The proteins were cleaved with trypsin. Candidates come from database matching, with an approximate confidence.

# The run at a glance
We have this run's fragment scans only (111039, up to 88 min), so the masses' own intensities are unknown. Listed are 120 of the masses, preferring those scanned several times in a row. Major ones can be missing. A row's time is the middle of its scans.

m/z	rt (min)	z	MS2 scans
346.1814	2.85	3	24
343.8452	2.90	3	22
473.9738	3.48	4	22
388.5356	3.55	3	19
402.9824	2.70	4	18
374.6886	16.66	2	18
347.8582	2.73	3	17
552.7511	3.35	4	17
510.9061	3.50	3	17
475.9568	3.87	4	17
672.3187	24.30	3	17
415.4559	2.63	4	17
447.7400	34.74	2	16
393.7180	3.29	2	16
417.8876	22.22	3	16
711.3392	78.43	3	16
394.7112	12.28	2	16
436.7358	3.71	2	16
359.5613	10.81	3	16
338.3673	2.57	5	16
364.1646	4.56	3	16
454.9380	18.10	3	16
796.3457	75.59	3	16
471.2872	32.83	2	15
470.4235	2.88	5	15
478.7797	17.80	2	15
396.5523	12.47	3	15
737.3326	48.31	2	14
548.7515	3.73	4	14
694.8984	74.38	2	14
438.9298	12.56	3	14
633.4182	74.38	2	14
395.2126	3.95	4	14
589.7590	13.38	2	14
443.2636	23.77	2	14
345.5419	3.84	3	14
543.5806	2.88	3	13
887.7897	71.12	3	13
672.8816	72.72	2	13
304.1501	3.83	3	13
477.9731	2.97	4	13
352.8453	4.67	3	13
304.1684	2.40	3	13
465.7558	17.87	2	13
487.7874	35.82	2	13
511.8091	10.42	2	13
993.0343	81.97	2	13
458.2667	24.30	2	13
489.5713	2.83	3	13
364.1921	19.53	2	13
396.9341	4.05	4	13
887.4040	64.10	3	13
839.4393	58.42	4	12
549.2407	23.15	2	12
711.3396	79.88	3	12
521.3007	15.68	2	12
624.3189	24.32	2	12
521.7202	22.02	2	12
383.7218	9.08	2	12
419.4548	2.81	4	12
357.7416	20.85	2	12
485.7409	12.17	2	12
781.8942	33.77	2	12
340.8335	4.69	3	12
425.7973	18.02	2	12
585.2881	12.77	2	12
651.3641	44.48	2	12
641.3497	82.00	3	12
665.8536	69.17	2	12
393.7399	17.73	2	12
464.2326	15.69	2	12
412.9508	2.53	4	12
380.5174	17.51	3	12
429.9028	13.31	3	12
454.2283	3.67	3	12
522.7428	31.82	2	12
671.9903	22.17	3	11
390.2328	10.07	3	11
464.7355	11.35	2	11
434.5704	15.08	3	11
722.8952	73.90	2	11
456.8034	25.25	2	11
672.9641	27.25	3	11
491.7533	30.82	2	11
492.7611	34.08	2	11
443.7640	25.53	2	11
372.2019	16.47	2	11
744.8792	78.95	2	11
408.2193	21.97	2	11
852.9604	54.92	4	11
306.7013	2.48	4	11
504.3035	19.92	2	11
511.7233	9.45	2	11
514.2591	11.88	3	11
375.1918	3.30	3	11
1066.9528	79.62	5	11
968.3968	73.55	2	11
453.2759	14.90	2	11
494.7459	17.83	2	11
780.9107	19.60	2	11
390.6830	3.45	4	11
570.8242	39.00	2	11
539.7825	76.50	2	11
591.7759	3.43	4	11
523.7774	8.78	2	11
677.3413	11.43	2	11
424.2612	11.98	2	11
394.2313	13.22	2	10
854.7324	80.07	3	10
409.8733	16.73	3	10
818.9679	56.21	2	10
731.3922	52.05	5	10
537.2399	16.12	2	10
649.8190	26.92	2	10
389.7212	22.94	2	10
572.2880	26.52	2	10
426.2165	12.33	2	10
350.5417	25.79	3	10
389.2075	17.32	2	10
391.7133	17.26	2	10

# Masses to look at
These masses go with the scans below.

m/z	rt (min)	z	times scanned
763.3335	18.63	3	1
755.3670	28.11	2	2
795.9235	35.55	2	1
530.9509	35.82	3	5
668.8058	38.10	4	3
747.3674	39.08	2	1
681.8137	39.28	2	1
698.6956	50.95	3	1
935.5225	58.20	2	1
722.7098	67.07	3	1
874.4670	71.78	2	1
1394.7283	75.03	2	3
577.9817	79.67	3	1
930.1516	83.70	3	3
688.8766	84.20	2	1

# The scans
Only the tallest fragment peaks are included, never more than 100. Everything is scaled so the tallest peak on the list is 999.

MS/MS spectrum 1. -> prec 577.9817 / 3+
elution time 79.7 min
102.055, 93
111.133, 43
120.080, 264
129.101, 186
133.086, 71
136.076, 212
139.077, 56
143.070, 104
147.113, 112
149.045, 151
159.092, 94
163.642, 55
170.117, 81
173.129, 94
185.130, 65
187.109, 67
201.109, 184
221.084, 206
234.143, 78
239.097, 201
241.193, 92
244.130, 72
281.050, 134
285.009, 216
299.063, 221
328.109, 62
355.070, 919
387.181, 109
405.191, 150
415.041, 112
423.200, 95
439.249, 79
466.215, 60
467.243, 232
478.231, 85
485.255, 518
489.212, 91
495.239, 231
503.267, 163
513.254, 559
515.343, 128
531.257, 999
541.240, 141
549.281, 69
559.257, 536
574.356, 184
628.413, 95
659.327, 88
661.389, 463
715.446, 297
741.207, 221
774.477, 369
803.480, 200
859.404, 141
Fragment ions:
102.06	imm(E)
129.10	y1-H2O+
147.11	y1+
234.14	y2+
574.36	y6+
659.33	b7+
661.39	y7+
774.48	y8+
859.40	b9+
Candidate peptides: {"MGSAQALAEVISGLGLSK": "90%"}

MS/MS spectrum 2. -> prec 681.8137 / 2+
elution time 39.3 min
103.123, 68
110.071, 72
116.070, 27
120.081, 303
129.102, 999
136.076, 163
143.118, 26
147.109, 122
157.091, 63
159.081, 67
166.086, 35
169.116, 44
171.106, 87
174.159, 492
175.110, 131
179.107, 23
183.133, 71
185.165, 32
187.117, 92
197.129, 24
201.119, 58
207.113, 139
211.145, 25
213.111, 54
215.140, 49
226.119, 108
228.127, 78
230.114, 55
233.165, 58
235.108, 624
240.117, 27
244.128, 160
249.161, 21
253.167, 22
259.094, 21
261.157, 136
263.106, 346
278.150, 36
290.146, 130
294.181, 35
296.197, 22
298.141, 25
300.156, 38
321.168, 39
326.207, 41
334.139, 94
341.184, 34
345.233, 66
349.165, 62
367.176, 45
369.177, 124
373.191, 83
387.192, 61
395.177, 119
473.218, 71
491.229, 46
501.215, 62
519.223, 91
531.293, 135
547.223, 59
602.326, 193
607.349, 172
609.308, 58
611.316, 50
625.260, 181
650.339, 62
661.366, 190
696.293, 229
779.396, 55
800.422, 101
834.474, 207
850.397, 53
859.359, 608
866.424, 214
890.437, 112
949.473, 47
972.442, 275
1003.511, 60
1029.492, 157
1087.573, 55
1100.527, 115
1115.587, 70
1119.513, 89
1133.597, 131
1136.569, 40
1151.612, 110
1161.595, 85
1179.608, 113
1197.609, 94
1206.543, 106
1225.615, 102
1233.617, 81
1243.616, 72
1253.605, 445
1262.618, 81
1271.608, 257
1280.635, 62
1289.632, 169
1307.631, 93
Fragment ions:
120.08	imm(F)
129.10	y1-H2O+
136.08	imm(Y)
235.11	a2+
244.13	y2-NH3+
261.16	y2+
263.11	b2+
334.14	b3+
650.34	y5+
779.40	y6+
866.42	y7+
1029.49	y8+
1100.53	y9+
Candidate peptides: {"DFAYSEEFINK": "99%"}

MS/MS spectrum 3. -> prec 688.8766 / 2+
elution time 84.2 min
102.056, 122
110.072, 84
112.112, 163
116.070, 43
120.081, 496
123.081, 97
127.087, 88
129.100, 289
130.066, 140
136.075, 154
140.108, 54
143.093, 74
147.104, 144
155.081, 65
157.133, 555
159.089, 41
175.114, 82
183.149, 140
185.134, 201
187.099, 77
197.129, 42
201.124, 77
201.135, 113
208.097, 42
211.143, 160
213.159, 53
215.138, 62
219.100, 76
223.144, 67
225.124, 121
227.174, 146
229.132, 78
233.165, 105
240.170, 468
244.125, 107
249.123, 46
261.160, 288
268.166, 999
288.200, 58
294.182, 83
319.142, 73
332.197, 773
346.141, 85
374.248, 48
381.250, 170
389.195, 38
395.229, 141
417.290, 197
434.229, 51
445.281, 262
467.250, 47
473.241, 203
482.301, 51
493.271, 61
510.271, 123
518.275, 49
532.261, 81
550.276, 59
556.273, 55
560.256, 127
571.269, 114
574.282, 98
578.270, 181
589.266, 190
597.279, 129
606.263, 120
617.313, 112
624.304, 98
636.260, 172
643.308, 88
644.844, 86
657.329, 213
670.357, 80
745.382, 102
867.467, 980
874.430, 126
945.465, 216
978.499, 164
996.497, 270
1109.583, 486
Fragment ions:
102.06	imm(E)
112.11	a1+
120.08	imm(F)
140.11	b1+
240.17	a2+
268.17	b2+
294.18	y2+
381.25	b3+
395.23	y3+
434.23	y7++
473.24	int. PLFD
493.27	b4-NH3+
657.33	y5+
867.47	y7+
978.50	y8-H2O+
996.50	y8+
1109.58	y9+
Candidate peptides: {"(+26)-LQLEPLFDTFK": "85%"}

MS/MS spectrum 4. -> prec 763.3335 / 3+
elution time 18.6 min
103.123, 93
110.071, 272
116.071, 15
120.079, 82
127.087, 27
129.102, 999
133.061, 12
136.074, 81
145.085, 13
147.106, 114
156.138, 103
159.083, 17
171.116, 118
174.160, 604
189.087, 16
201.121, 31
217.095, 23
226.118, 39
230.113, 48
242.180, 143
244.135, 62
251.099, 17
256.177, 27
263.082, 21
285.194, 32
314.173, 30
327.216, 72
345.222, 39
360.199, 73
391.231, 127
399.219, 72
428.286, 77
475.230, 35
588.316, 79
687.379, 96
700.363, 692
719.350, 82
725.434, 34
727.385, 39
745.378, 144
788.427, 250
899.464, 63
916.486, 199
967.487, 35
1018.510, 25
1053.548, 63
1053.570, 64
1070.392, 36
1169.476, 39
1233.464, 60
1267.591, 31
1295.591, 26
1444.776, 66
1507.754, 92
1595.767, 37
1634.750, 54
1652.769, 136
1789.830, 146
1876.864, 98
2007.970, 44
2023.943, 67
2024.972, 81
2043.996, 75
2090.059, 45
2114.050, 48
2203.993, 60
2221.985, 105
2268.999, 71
Fragment ions: no assignments
Candidate peptides: none found

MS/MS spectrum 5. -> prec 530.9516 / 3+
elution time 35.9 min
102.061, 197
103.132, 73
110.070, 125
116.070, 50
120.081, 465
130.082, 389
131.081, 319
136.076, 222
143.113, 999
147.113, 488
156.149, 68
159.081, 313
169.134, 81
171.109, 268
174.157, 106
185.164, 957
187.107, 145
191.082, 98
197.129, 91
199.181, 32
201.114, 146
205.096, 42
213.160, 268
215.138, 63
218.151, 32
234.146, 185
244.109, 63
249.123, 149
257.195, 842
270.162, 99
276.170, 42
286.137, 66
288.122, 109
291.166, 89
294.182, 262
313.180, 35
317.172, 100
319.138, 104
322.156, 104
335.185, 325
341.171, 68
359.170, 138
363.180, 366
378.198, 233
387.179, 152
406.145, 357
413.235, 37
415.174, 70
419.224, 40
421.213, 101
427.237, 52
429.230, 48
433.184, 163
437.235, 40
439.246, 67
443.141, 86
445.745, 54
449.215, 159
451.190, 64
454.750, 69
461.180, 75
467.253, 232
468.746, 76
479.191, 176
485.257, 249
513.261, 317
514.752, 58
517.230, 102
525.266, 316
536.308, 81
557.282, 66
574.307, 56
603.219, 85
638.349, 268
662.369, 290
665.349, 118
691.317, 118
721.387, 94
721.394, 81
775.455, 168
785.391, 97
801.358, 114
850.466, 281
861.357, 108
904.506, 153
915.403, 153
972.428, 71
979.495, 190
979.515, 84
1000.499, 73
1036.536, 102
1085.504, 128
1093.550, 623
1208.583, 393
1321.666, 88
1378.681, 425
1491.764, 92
Fragment ions:
120.08	imm(F)
147.11	y1+
185.16	a2+
213.16	b2+
276.17	y2-H2O+
294.18	y2+
454.75	b10-H2O++
525.27	precursor-NH3+++
536.31	y4+
665.35	y5+
850.47	y7+
979.52	y8+
1036.54	y9+
1093.55	y10+
1208.58	y11+
1321.67	y12+
1378.68	y13+
1491.76	y14+
Candidate peptides: {"VLGIDGGEGKEELFK": "99%"}
Probable co-eluting peptide: EFM(ox)IFSGSK, charge 2, m/z 531.25; its peaks: y2+ 234.15, y3+ 291.17, y4+ 378.20, y6+ 638.35, y7+ 785.39

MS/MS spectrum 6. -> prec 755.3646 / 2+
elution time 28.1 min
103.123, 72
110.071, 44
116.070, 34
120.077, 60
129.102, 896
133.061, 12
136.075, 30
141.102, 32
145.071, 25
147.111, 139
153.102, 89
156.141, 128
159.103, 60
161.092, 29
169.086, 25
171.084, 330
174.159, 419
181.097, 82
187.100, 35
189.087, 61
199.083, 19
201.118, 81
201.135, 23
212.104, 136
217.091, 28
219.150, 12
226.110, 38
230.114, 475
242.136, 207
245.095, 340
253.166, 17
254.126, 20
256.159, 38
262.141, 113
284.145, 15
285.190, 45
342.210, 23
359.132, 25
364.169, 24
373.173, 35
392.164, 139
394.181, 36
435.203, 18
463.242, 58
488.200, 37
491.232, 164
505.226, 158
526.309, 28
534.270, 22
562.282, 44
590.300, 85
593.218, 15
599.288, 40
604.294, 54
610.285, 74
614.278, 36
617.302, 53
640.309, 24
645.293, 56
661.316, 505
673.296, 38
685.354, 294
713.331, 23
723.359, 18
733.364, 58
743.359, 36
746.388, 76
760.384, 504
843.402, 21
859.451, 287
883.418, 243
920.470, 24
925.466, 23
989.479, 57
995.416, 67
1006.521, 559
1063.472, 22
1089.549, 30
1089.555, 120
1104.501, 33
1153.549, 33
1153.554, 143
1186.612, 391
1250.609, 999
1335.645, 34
Fragment ions:
129.10	y1-H2O+
147.11	y1+
161.09	a2+
189.09	b2+
262.14	y2+
373.17	y3-H2O+
392.16	int. PM(ox)F
394.18	int. M(ox)FV
488.20	y4-NH3+
491.23	int. PM(ox)FV
505.23	y4+
590.30	int. PM(ox)FVV
604.29	y5+
661.32	y6+
743.36	y7-NH3+
760.38	y7+
859.45	y8+
1006.52	y9+
1089.56	y10-CH4SO+
1153.55	y10+
1186.61	y11-CH4SO+
1250.61	y11+
Candidate peptides: {"STAPM(ox)FVVGVNEDK": "99%"}

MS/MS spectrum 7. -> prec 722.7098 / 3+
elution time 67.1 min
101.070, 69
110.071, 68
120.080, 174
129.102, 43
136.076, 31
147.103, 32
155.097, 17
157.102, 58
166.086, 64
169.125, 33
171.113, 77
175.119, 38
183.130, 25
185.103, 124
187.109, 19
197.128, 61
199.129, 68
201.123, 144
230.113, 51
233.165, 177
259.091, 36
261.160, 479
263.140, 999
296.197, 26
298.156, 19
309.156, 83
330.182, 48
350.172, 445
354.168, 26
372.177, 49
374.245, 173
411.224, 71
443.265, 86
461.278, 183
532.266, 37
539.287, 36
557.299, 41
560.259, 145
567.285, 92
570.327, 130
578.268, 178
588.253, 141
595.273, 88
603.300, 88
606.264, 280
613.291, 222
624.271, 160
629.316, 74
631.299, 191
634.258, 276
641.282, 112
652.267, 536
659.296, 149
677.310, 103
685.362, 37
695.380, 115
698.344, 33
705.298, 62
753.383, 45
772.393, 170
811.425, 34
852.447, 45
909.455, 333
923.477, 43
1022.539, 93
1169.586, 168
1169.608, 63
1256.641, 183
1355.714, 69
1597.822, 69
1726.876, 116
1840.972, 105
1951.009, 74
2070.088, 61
Fragment ions:
101.07	imm(Q)
110.07	imm(H)
120.08	imm(F)
171.11	a2+
175.12	y1+
309.16	b3-H2O+
354.17	int. LEE-H2O
372.18	int. LEE
570.33	y5+
685.36	y6+
698.34	b6+
772.39	y7+
811.43	b7+
909.46	y8+
1022.54	y9+
1169.61	y10+
1256.64	y11+
1355.71	y12+
1597.82	y14+
1726.88	y15+
1951.01	y17-NH3+
Candidate peptides: {"PTQLEELVSFLHSDQPAVR": "99%"}

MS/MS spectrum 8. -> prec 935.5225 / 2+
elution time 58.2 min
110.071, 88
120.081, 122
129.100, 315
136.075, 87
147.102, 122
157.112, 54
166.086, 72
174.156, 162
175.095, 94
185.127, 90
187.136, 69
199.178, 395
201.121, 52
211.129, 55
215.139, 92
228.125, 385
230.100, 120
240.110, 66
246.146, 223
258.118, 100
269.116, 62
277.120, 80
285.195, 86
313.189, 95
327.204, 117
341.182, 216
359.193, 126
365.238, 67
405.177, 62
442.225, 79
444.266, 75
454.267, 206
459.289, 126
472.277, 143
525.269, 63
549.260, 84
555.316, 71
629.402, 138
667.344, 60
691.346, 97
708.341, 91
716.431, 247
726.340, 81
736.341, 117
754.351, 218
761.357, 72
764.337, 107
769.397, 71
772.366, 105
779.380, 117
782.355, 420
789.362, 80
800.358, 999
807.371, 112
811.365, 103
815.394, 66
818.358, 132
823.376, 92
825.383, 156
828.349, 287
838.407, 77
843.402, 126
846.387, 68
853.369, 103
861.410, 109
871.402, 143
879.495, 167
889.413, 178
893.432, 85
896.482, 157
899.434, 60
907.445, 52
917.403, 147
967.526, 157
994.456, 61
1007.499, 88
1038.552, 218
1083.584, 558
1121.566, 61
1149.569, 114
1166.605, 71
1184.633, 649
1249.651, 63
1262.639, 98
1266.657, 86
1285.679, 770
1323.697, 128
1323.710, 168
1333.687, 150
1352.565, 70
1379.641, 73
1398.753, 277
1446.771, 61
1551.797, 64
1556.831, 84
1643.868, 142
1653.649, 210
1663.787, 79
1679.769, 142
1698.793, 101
Fragment ions:
120.08	imm(F)
136.08	imm(Y)
199.18	a2+
313.19	int. NVV
327.20	int. LNV
359.19	int. LSGT
454.27	b5-H2O+
459.29	y4+
472.28	b5+
629.40	y6+
716.43	y7+
879.50	y8+
1083.58	y10+
1184.63	y11+
1285.68	y12+
1398.75	y13+
1556.83	y15+
1643.87	y16+
Candidate peptides: {"LLSGTLTTFGYSGLNVVK": "99%"}

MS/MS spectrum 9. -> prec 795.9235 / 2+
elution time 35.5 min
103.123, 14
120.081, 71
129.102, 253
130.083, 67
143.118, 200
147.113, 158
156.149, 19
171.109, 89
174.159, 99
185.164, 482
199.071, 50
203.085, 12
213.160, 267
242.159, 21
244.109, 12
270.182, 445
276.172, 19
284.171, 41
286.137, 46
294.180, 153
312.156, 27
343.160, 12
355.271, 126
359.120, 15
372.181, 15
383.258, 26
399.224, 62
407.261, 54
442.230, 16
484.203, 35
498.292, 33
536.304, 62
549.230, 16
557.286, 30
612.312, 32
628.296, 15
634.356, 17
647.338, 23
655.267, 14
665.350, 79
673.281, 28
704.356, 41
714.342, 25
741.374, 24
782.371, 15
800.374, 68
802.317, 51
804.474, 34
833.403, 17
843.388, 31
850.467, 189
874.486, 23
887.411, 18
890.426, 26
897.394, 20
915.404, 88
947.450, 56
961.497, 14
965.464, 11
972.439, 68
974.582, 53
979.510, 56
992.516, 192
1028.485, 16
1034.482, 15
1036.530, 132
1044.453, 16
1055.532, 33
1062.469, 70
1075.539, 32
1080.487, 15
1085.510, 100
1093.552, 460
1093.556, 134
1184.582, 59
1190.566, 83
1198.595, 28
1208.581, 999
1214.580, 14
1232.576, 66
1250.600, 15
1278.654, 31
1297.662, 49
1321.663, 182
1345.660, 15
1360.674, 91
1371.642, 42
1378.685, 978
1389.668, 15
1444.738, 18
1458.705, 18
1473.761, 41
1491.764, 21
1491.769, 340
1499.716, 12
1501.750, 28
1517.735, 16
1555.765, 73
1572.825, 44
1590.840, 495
The same neutral mass as scan 5, in a different charge state and at about the same time. Shared peaks include scan 5's y7+, y8+, y9+, y10+, y11+, y12+, y13+ and y14+.
Fragment ions:
120.08	imm(F)
129.10	y1-H2O+
147.11	y1+
185.16	a2+
213.16	b2+
270.18	b3+
276.17	y2-H2O+
294.18	y2+
343.16	int. GIDG
359.12	int. DGGE
399.22	int. LGID
407.26	y3+
498.29	b5+
536.30	y4+
647.34	y5-H2O+
665.35	y5+
741.37	b8+
850.47	y7+
961.50	y8-H2O+
979.51	y8+
1036.53	y9+
1055.53	b11+
1075.54	y10-H2O+
1093.55	y10+
1184.58	b12+
1190.57	y11-H2O+
1208.58	y11+
1297.66	b13+
1321.66	y12+
1360.67	y13-H2O+
1378.69	y13+
1444.74	b14+
1473.76	y14-H2O+
1491.77	y14+
1590.84	precursor+
Candidate peptides: {"VLGIDGGEGKEELFK": "99%"}

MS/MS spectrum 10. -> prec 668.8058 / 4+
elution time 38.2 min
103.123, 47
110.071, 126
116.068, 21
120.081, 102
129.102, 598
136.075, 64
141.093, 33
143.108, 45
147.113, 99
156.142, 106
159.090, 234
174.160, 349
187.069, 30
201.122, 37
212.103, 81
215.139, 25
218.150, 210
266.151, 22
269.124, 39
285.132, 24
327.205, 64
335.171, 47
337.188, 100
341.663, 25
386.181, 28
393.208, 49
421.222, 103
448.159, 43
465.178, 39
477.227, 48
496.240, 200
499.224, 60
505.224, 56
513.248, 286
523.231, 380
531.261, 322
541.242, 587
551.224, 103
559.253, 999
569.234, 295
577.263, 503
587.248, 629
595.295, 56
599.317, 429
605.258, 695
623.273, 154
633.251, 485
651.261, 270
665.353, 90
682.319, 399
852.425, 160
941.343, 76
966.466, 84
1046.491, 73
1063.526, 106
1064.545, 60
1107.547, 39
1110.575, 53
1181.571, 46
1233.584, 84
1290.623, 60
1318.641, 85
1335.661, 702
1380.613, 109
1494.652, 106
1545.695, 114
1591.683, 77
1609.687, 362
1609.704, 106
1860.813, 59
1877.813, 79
Fragment ions:
110.07	imm(H)
120.08	imm(F)
129.10	y1-H2O+
136.08	imm(Y)
147.11	y1+
159.09	imm(W)
201.12	y2-NH3+
218.15	y2+
266.15	b3-H2O+
269.12	int. PNG
335.17	b6++
341.66	y5++
386.18	int. HFT
421.22	b4+
465.18	int. WYD
496.24	y4+
682.32	y5+
852.43	y7+
966.47	y8+
1046.49	y9-NH3+
1063.53	y9+
1233.58	b11+
1380.61	b12+
1494.65	b13+
1545.70	b14-CH4SO+
1591.68	b14-H2O+
1609.69	b14+
1877.81	b17+
Candidate peptides: {"PSVHFTPSHGWM(ox)NDPNGLWYDAK": "85%", "PSVHFTP(ox)SHGWMNDPNGLWYDAK": "10%"}
The peaks do not settle the modification site.

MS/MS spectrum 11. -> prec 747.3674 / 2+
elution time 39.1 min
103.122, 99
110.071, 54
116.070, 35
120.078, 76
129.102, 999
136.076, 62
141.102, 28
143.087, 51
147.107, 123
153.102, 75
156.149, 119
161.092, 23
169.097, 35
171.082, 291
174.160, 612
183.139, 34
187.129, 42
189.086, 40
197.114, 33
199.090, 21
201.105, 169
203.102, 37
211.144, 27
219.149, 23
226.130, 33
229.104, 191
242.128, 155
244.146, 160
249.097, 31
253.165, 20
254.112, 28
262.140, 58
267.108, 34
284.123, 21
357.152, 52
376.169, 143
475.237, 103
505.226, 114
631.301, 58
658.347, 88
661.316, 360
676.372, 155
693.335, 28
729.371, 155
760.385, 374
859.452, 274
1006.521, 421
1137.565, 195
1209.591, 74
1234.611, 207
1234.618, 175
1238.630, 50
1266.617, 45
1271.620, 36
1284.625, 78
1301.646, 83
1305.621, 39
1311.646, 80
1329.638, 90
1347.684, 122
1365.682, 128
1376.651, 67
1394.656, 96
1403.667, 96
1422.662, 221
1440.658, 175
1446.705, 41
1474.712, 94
Against scan 6, the neutral mass is about 15.99 Da lighter. Shared peaks include scan 6's b2+, y2+, y4+, y6+, y7+, y8+ and y9+. Shifted by that mass: scan 6's y10+ to 1137.57, y11+ to 1234.61.
Fragment ions:
129.10	y1-H2O+
161.09	a2+
189.09	b2+
262.14	y2+
376.17	int. PMF
475.24	int. PMFV
505.23	y4+
661.32	y6+
760.39	y7+
859.45	y8+
1006.52	y9+
1137.57	y10+
1234.61	y11+
Candidate peptides: {"STAPMFVVGVNEDK": "99%"}

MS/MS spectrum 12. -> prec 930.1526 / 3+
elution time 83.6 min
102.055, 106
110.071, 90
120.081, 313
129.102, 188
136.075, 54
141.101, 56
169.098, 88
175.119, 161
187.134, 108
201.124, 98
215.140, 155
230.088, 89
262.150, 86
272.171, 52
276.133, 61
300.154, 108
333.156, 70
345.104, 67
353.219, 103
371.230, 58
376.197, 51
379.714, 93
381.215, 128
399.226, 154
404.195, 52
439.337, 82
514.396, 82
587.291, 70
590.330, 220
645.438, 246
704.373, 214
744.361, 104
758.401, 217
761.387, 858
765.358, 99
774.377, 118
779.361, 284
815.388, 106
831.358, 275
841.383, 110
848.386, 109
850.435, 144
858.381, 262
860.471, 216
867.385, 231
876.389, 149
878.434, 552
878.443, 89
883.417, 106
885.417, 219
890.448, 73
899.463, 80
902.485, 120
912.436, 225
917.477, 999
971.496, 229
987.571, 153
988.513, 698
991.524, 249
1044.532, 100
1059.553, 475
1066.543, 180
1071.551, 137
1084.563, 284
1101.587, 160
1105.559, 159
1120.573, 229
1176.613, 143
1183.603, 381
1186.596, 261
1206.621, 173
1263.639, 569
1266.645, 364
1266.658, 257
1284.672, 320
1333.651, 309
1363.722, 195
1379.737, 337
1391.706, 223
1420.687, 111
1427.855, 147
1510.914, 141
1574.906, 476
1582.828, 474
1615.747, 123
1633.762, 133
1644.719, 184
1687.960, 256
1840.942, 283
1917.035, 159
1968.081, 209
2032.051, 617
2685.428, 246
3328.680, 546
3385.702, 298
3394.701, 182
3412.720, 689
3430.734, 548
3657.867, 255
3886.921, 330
Fragment ions:
102.06	a1+
120.08	imm(F)
175.12	y1+
215.14	a2+
276.13	int. GFA
300.15	b3+
333.16	int. QGF
371.23	a4+
381.22	b4-H2O+
399.23	b4+
404.20	int. QGFA
590.33	y5+
704.37	y6+
744.36	y7-NH3+
761.39	y7+
860.47	y8+
899.46	y9-H2O+
917.48	y9+
971.50	y10-NH3+
988.51	y10+
1059.55	y11+
1066.54	b11-H2O+
1084.56	b11+
1183.60	b12+
1186.60	y24-H2O++
1206.62	y12+
1263.64	y13+
1266.66	b13-H2O+
1284.67	b13+
1379.74	b14-H2O+
1391.71	y14+
1582.83	b16+
Candidate peptides: {"ELGVLADGDTIVTIQGFAAGVGNSNTLR": "99%"}

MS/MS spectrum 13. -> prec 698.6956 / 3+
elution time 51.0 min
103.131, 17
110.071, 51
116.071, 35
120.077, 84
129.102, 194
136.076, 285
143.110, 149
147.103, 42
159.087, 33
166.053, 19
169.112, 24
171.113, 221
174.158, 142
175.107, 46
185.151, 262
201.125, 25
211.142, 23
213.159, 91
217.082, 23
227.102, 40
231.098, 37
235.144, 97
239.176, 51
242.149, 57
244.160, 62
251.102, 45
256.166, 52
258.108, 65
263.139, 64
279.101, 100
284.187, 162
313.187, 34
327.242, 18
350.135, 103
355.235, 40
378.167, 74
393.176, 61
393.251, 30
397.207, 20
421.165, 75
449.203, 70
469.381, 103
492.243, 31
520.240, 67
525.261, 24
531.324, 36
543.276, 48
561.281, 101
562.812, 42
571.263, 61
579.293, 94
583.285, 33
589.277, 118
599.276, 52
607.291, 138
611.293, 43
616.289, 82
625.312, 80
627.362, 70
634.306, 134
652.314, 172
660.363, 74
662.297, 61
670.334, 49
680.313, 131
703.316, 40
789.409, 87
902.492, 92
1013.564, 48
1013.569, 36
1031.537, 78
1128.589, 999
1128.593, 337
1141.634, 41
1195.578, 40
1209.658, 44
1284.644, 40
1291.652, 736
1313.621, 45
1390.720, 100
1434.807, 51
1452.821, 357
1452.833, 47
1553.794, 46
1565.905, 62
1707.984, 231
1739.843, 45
Fragment ions:
136.08	imm(Y)
171.11	b2+
256.17	int. AIA
258.11	int. AAD
350.14	int. ADY
355.24	b4+
378.17	int. DYV
449.20	int. ADYV
531.32	y4+
660.36	y5+
789.41	y6+
902.49	y7+
1031.54	y8+
1128.59	y9+
1291.65	y10+
1390.72	y11+
1553.79	y12+
1739.84	y14+
Candidate peptides: {"VAIAADYVYPEIEELKDR": "99%"}

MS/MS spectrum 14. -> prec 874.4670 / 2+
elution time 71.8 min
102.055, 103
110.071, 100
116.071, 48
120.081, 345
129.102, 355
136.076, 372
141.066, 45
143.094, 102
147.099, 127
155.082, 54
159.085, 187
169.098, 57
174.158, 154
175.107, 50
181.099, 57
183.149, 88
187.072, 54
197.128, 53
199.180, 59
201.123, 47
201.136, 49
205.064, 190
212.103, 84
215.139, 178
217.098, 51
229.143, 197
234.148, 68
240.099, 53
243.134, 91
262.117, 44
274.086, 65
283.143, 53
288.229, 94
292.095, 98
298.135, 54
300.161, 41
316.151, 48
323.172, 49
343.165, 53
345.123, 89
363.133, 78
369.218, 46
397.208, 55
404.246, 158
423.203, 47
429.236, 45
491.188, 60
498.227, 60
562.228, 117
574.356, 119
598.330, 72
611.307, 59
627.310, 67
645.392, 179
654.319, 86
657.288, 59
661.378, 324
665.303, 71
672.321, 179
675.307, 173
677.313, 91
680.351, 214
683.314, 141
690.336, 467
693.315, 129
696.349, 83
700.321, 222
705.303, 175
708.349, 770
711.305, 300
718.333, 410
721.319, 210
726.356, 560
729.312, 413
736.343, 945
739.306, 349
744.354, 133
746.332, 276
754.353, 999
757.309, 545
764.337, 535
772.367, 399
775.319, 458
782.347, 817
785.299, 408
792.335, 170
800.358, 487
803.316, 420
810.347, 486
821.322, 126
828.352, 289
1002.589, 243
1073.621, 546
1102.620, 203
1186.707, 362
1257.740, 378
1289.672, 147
Compared with scan 1, the neutral mass is about 16.00 Da heavier. Recurring here: that scan's y2+, y6+ and y7+. Shifted by that mass: scan 1's b7+ to 675.31.
Fragment ions:
102.06	imm(E)
129.10	y1-H2O+
141.07	b2-CH4SO+
205.06	b2+
234.15	y2+
274.09	b3-H2O+
292.10	b3+
345.12	b4-H2O+
363.13	b4+
404.25	y4+
491.19	b5+
498.23	b6-CH4SO+
562.23	b6+
574.36	y6+
661.38	y7+
675.31	b7+
729.31	b8-NH3+
1002.59	y10+
1073.62	y11+
1186.71	y12+
1257.74	y13+
Candidate peptides: {"M(ox)GSAQALAEVISGLGLSK": "99%"}

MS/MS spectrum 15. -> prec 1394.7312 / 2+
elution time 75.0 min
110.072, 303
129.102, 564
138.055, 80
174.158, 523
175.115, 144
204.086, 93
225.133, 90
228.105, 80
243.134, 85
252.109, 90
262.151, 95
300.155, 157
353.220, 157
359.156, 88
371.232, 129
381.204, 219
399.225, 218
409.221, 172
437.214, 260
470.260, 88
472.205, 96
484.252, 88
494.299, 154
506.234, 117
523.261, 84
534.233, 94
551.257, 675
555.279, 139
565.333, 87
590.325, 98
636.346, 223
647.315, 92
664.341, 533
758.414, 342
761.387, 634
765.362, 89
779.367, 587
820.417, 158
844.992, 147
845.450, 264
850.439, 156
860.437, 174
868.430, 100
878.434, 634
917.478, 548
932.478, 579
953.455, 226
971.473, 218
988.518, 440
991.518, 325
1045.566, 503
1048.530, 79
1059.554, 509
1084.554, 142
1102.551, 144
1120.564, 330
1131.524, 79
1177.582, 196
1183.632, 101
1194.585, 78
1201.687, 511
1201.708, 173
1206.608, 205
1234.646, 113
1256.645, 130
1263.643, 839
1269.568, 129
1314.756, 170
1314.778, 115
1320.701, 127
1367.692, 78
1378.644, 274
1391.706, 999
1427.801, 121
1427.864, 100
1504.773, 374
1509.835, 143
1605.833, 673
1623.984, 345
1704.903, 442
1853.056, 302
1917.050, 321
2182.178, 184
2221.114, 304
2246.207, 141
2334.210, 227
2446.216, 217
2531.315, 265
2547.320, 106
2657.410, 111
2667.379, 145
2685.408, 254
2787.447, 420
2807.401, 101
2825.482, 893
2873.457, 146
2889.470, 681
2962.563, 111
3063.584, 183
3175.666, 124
The same neutral mass as scan 12, at another charge, but 9 min earlier. Recurring here: that scan's b11+, y5+, y7+, y9+, y10+, y11+, y13+ and y14+.
Fragment ions:
243.13	b2+
300.16	b3+
399.23	b4+
494.30	b5-H2O+
565.33	b6-H2O+
590.33	y5+
761.39	y7+
917.48	y9+
953.46	b10-H2O+
971.47	b10+
988.52	y10+
1059.55	y11+
1084.55	b11+
1183.63	b12+
1263.64	y13+
1391.71	y14+
1504.77	y15+
1605.83	y16+
1704.90	y17+
Candidate peptides: {"ELGVLADGDTIVTIQGFAAGVGNSNTLR": "99%"}

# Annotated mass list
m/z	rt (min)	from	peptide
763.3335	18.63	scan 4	unknown
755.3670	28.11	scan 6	STAPM(ox)FVVGVNEDK
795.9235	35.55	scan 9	VLGIDGGEGKEELFK
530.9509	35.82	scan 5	VLGIDGGEGKEELFK
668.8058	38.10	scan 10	PSVHFTPSHGWM(ox)NDPNGLWYDAK (site uncertain)
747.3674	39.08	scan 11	STAPMFVVGVNEDK
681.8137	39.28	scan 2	DFAYSEEFINK
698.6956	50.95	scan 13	VAIAADYVYPEIEELKDR
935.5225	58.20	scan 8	LLSGTLTTFGYSGLNVVK
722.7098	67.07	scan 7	PTQLEELVSFLHSDQPAVR
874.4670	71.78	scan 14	M(ox)GSAQALAEVISGLGLSK
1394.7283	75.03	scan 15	ELGVLADGDTIVTIQGFAAGVGNSNTLR
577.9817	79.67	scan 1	MGSAQALAEVISGLGLSK
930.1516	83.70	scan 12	ELGVLADGDTIVTIQGFAAGVGNSNTLR
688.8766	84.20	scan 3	(+26)-LQLEPLFDTFK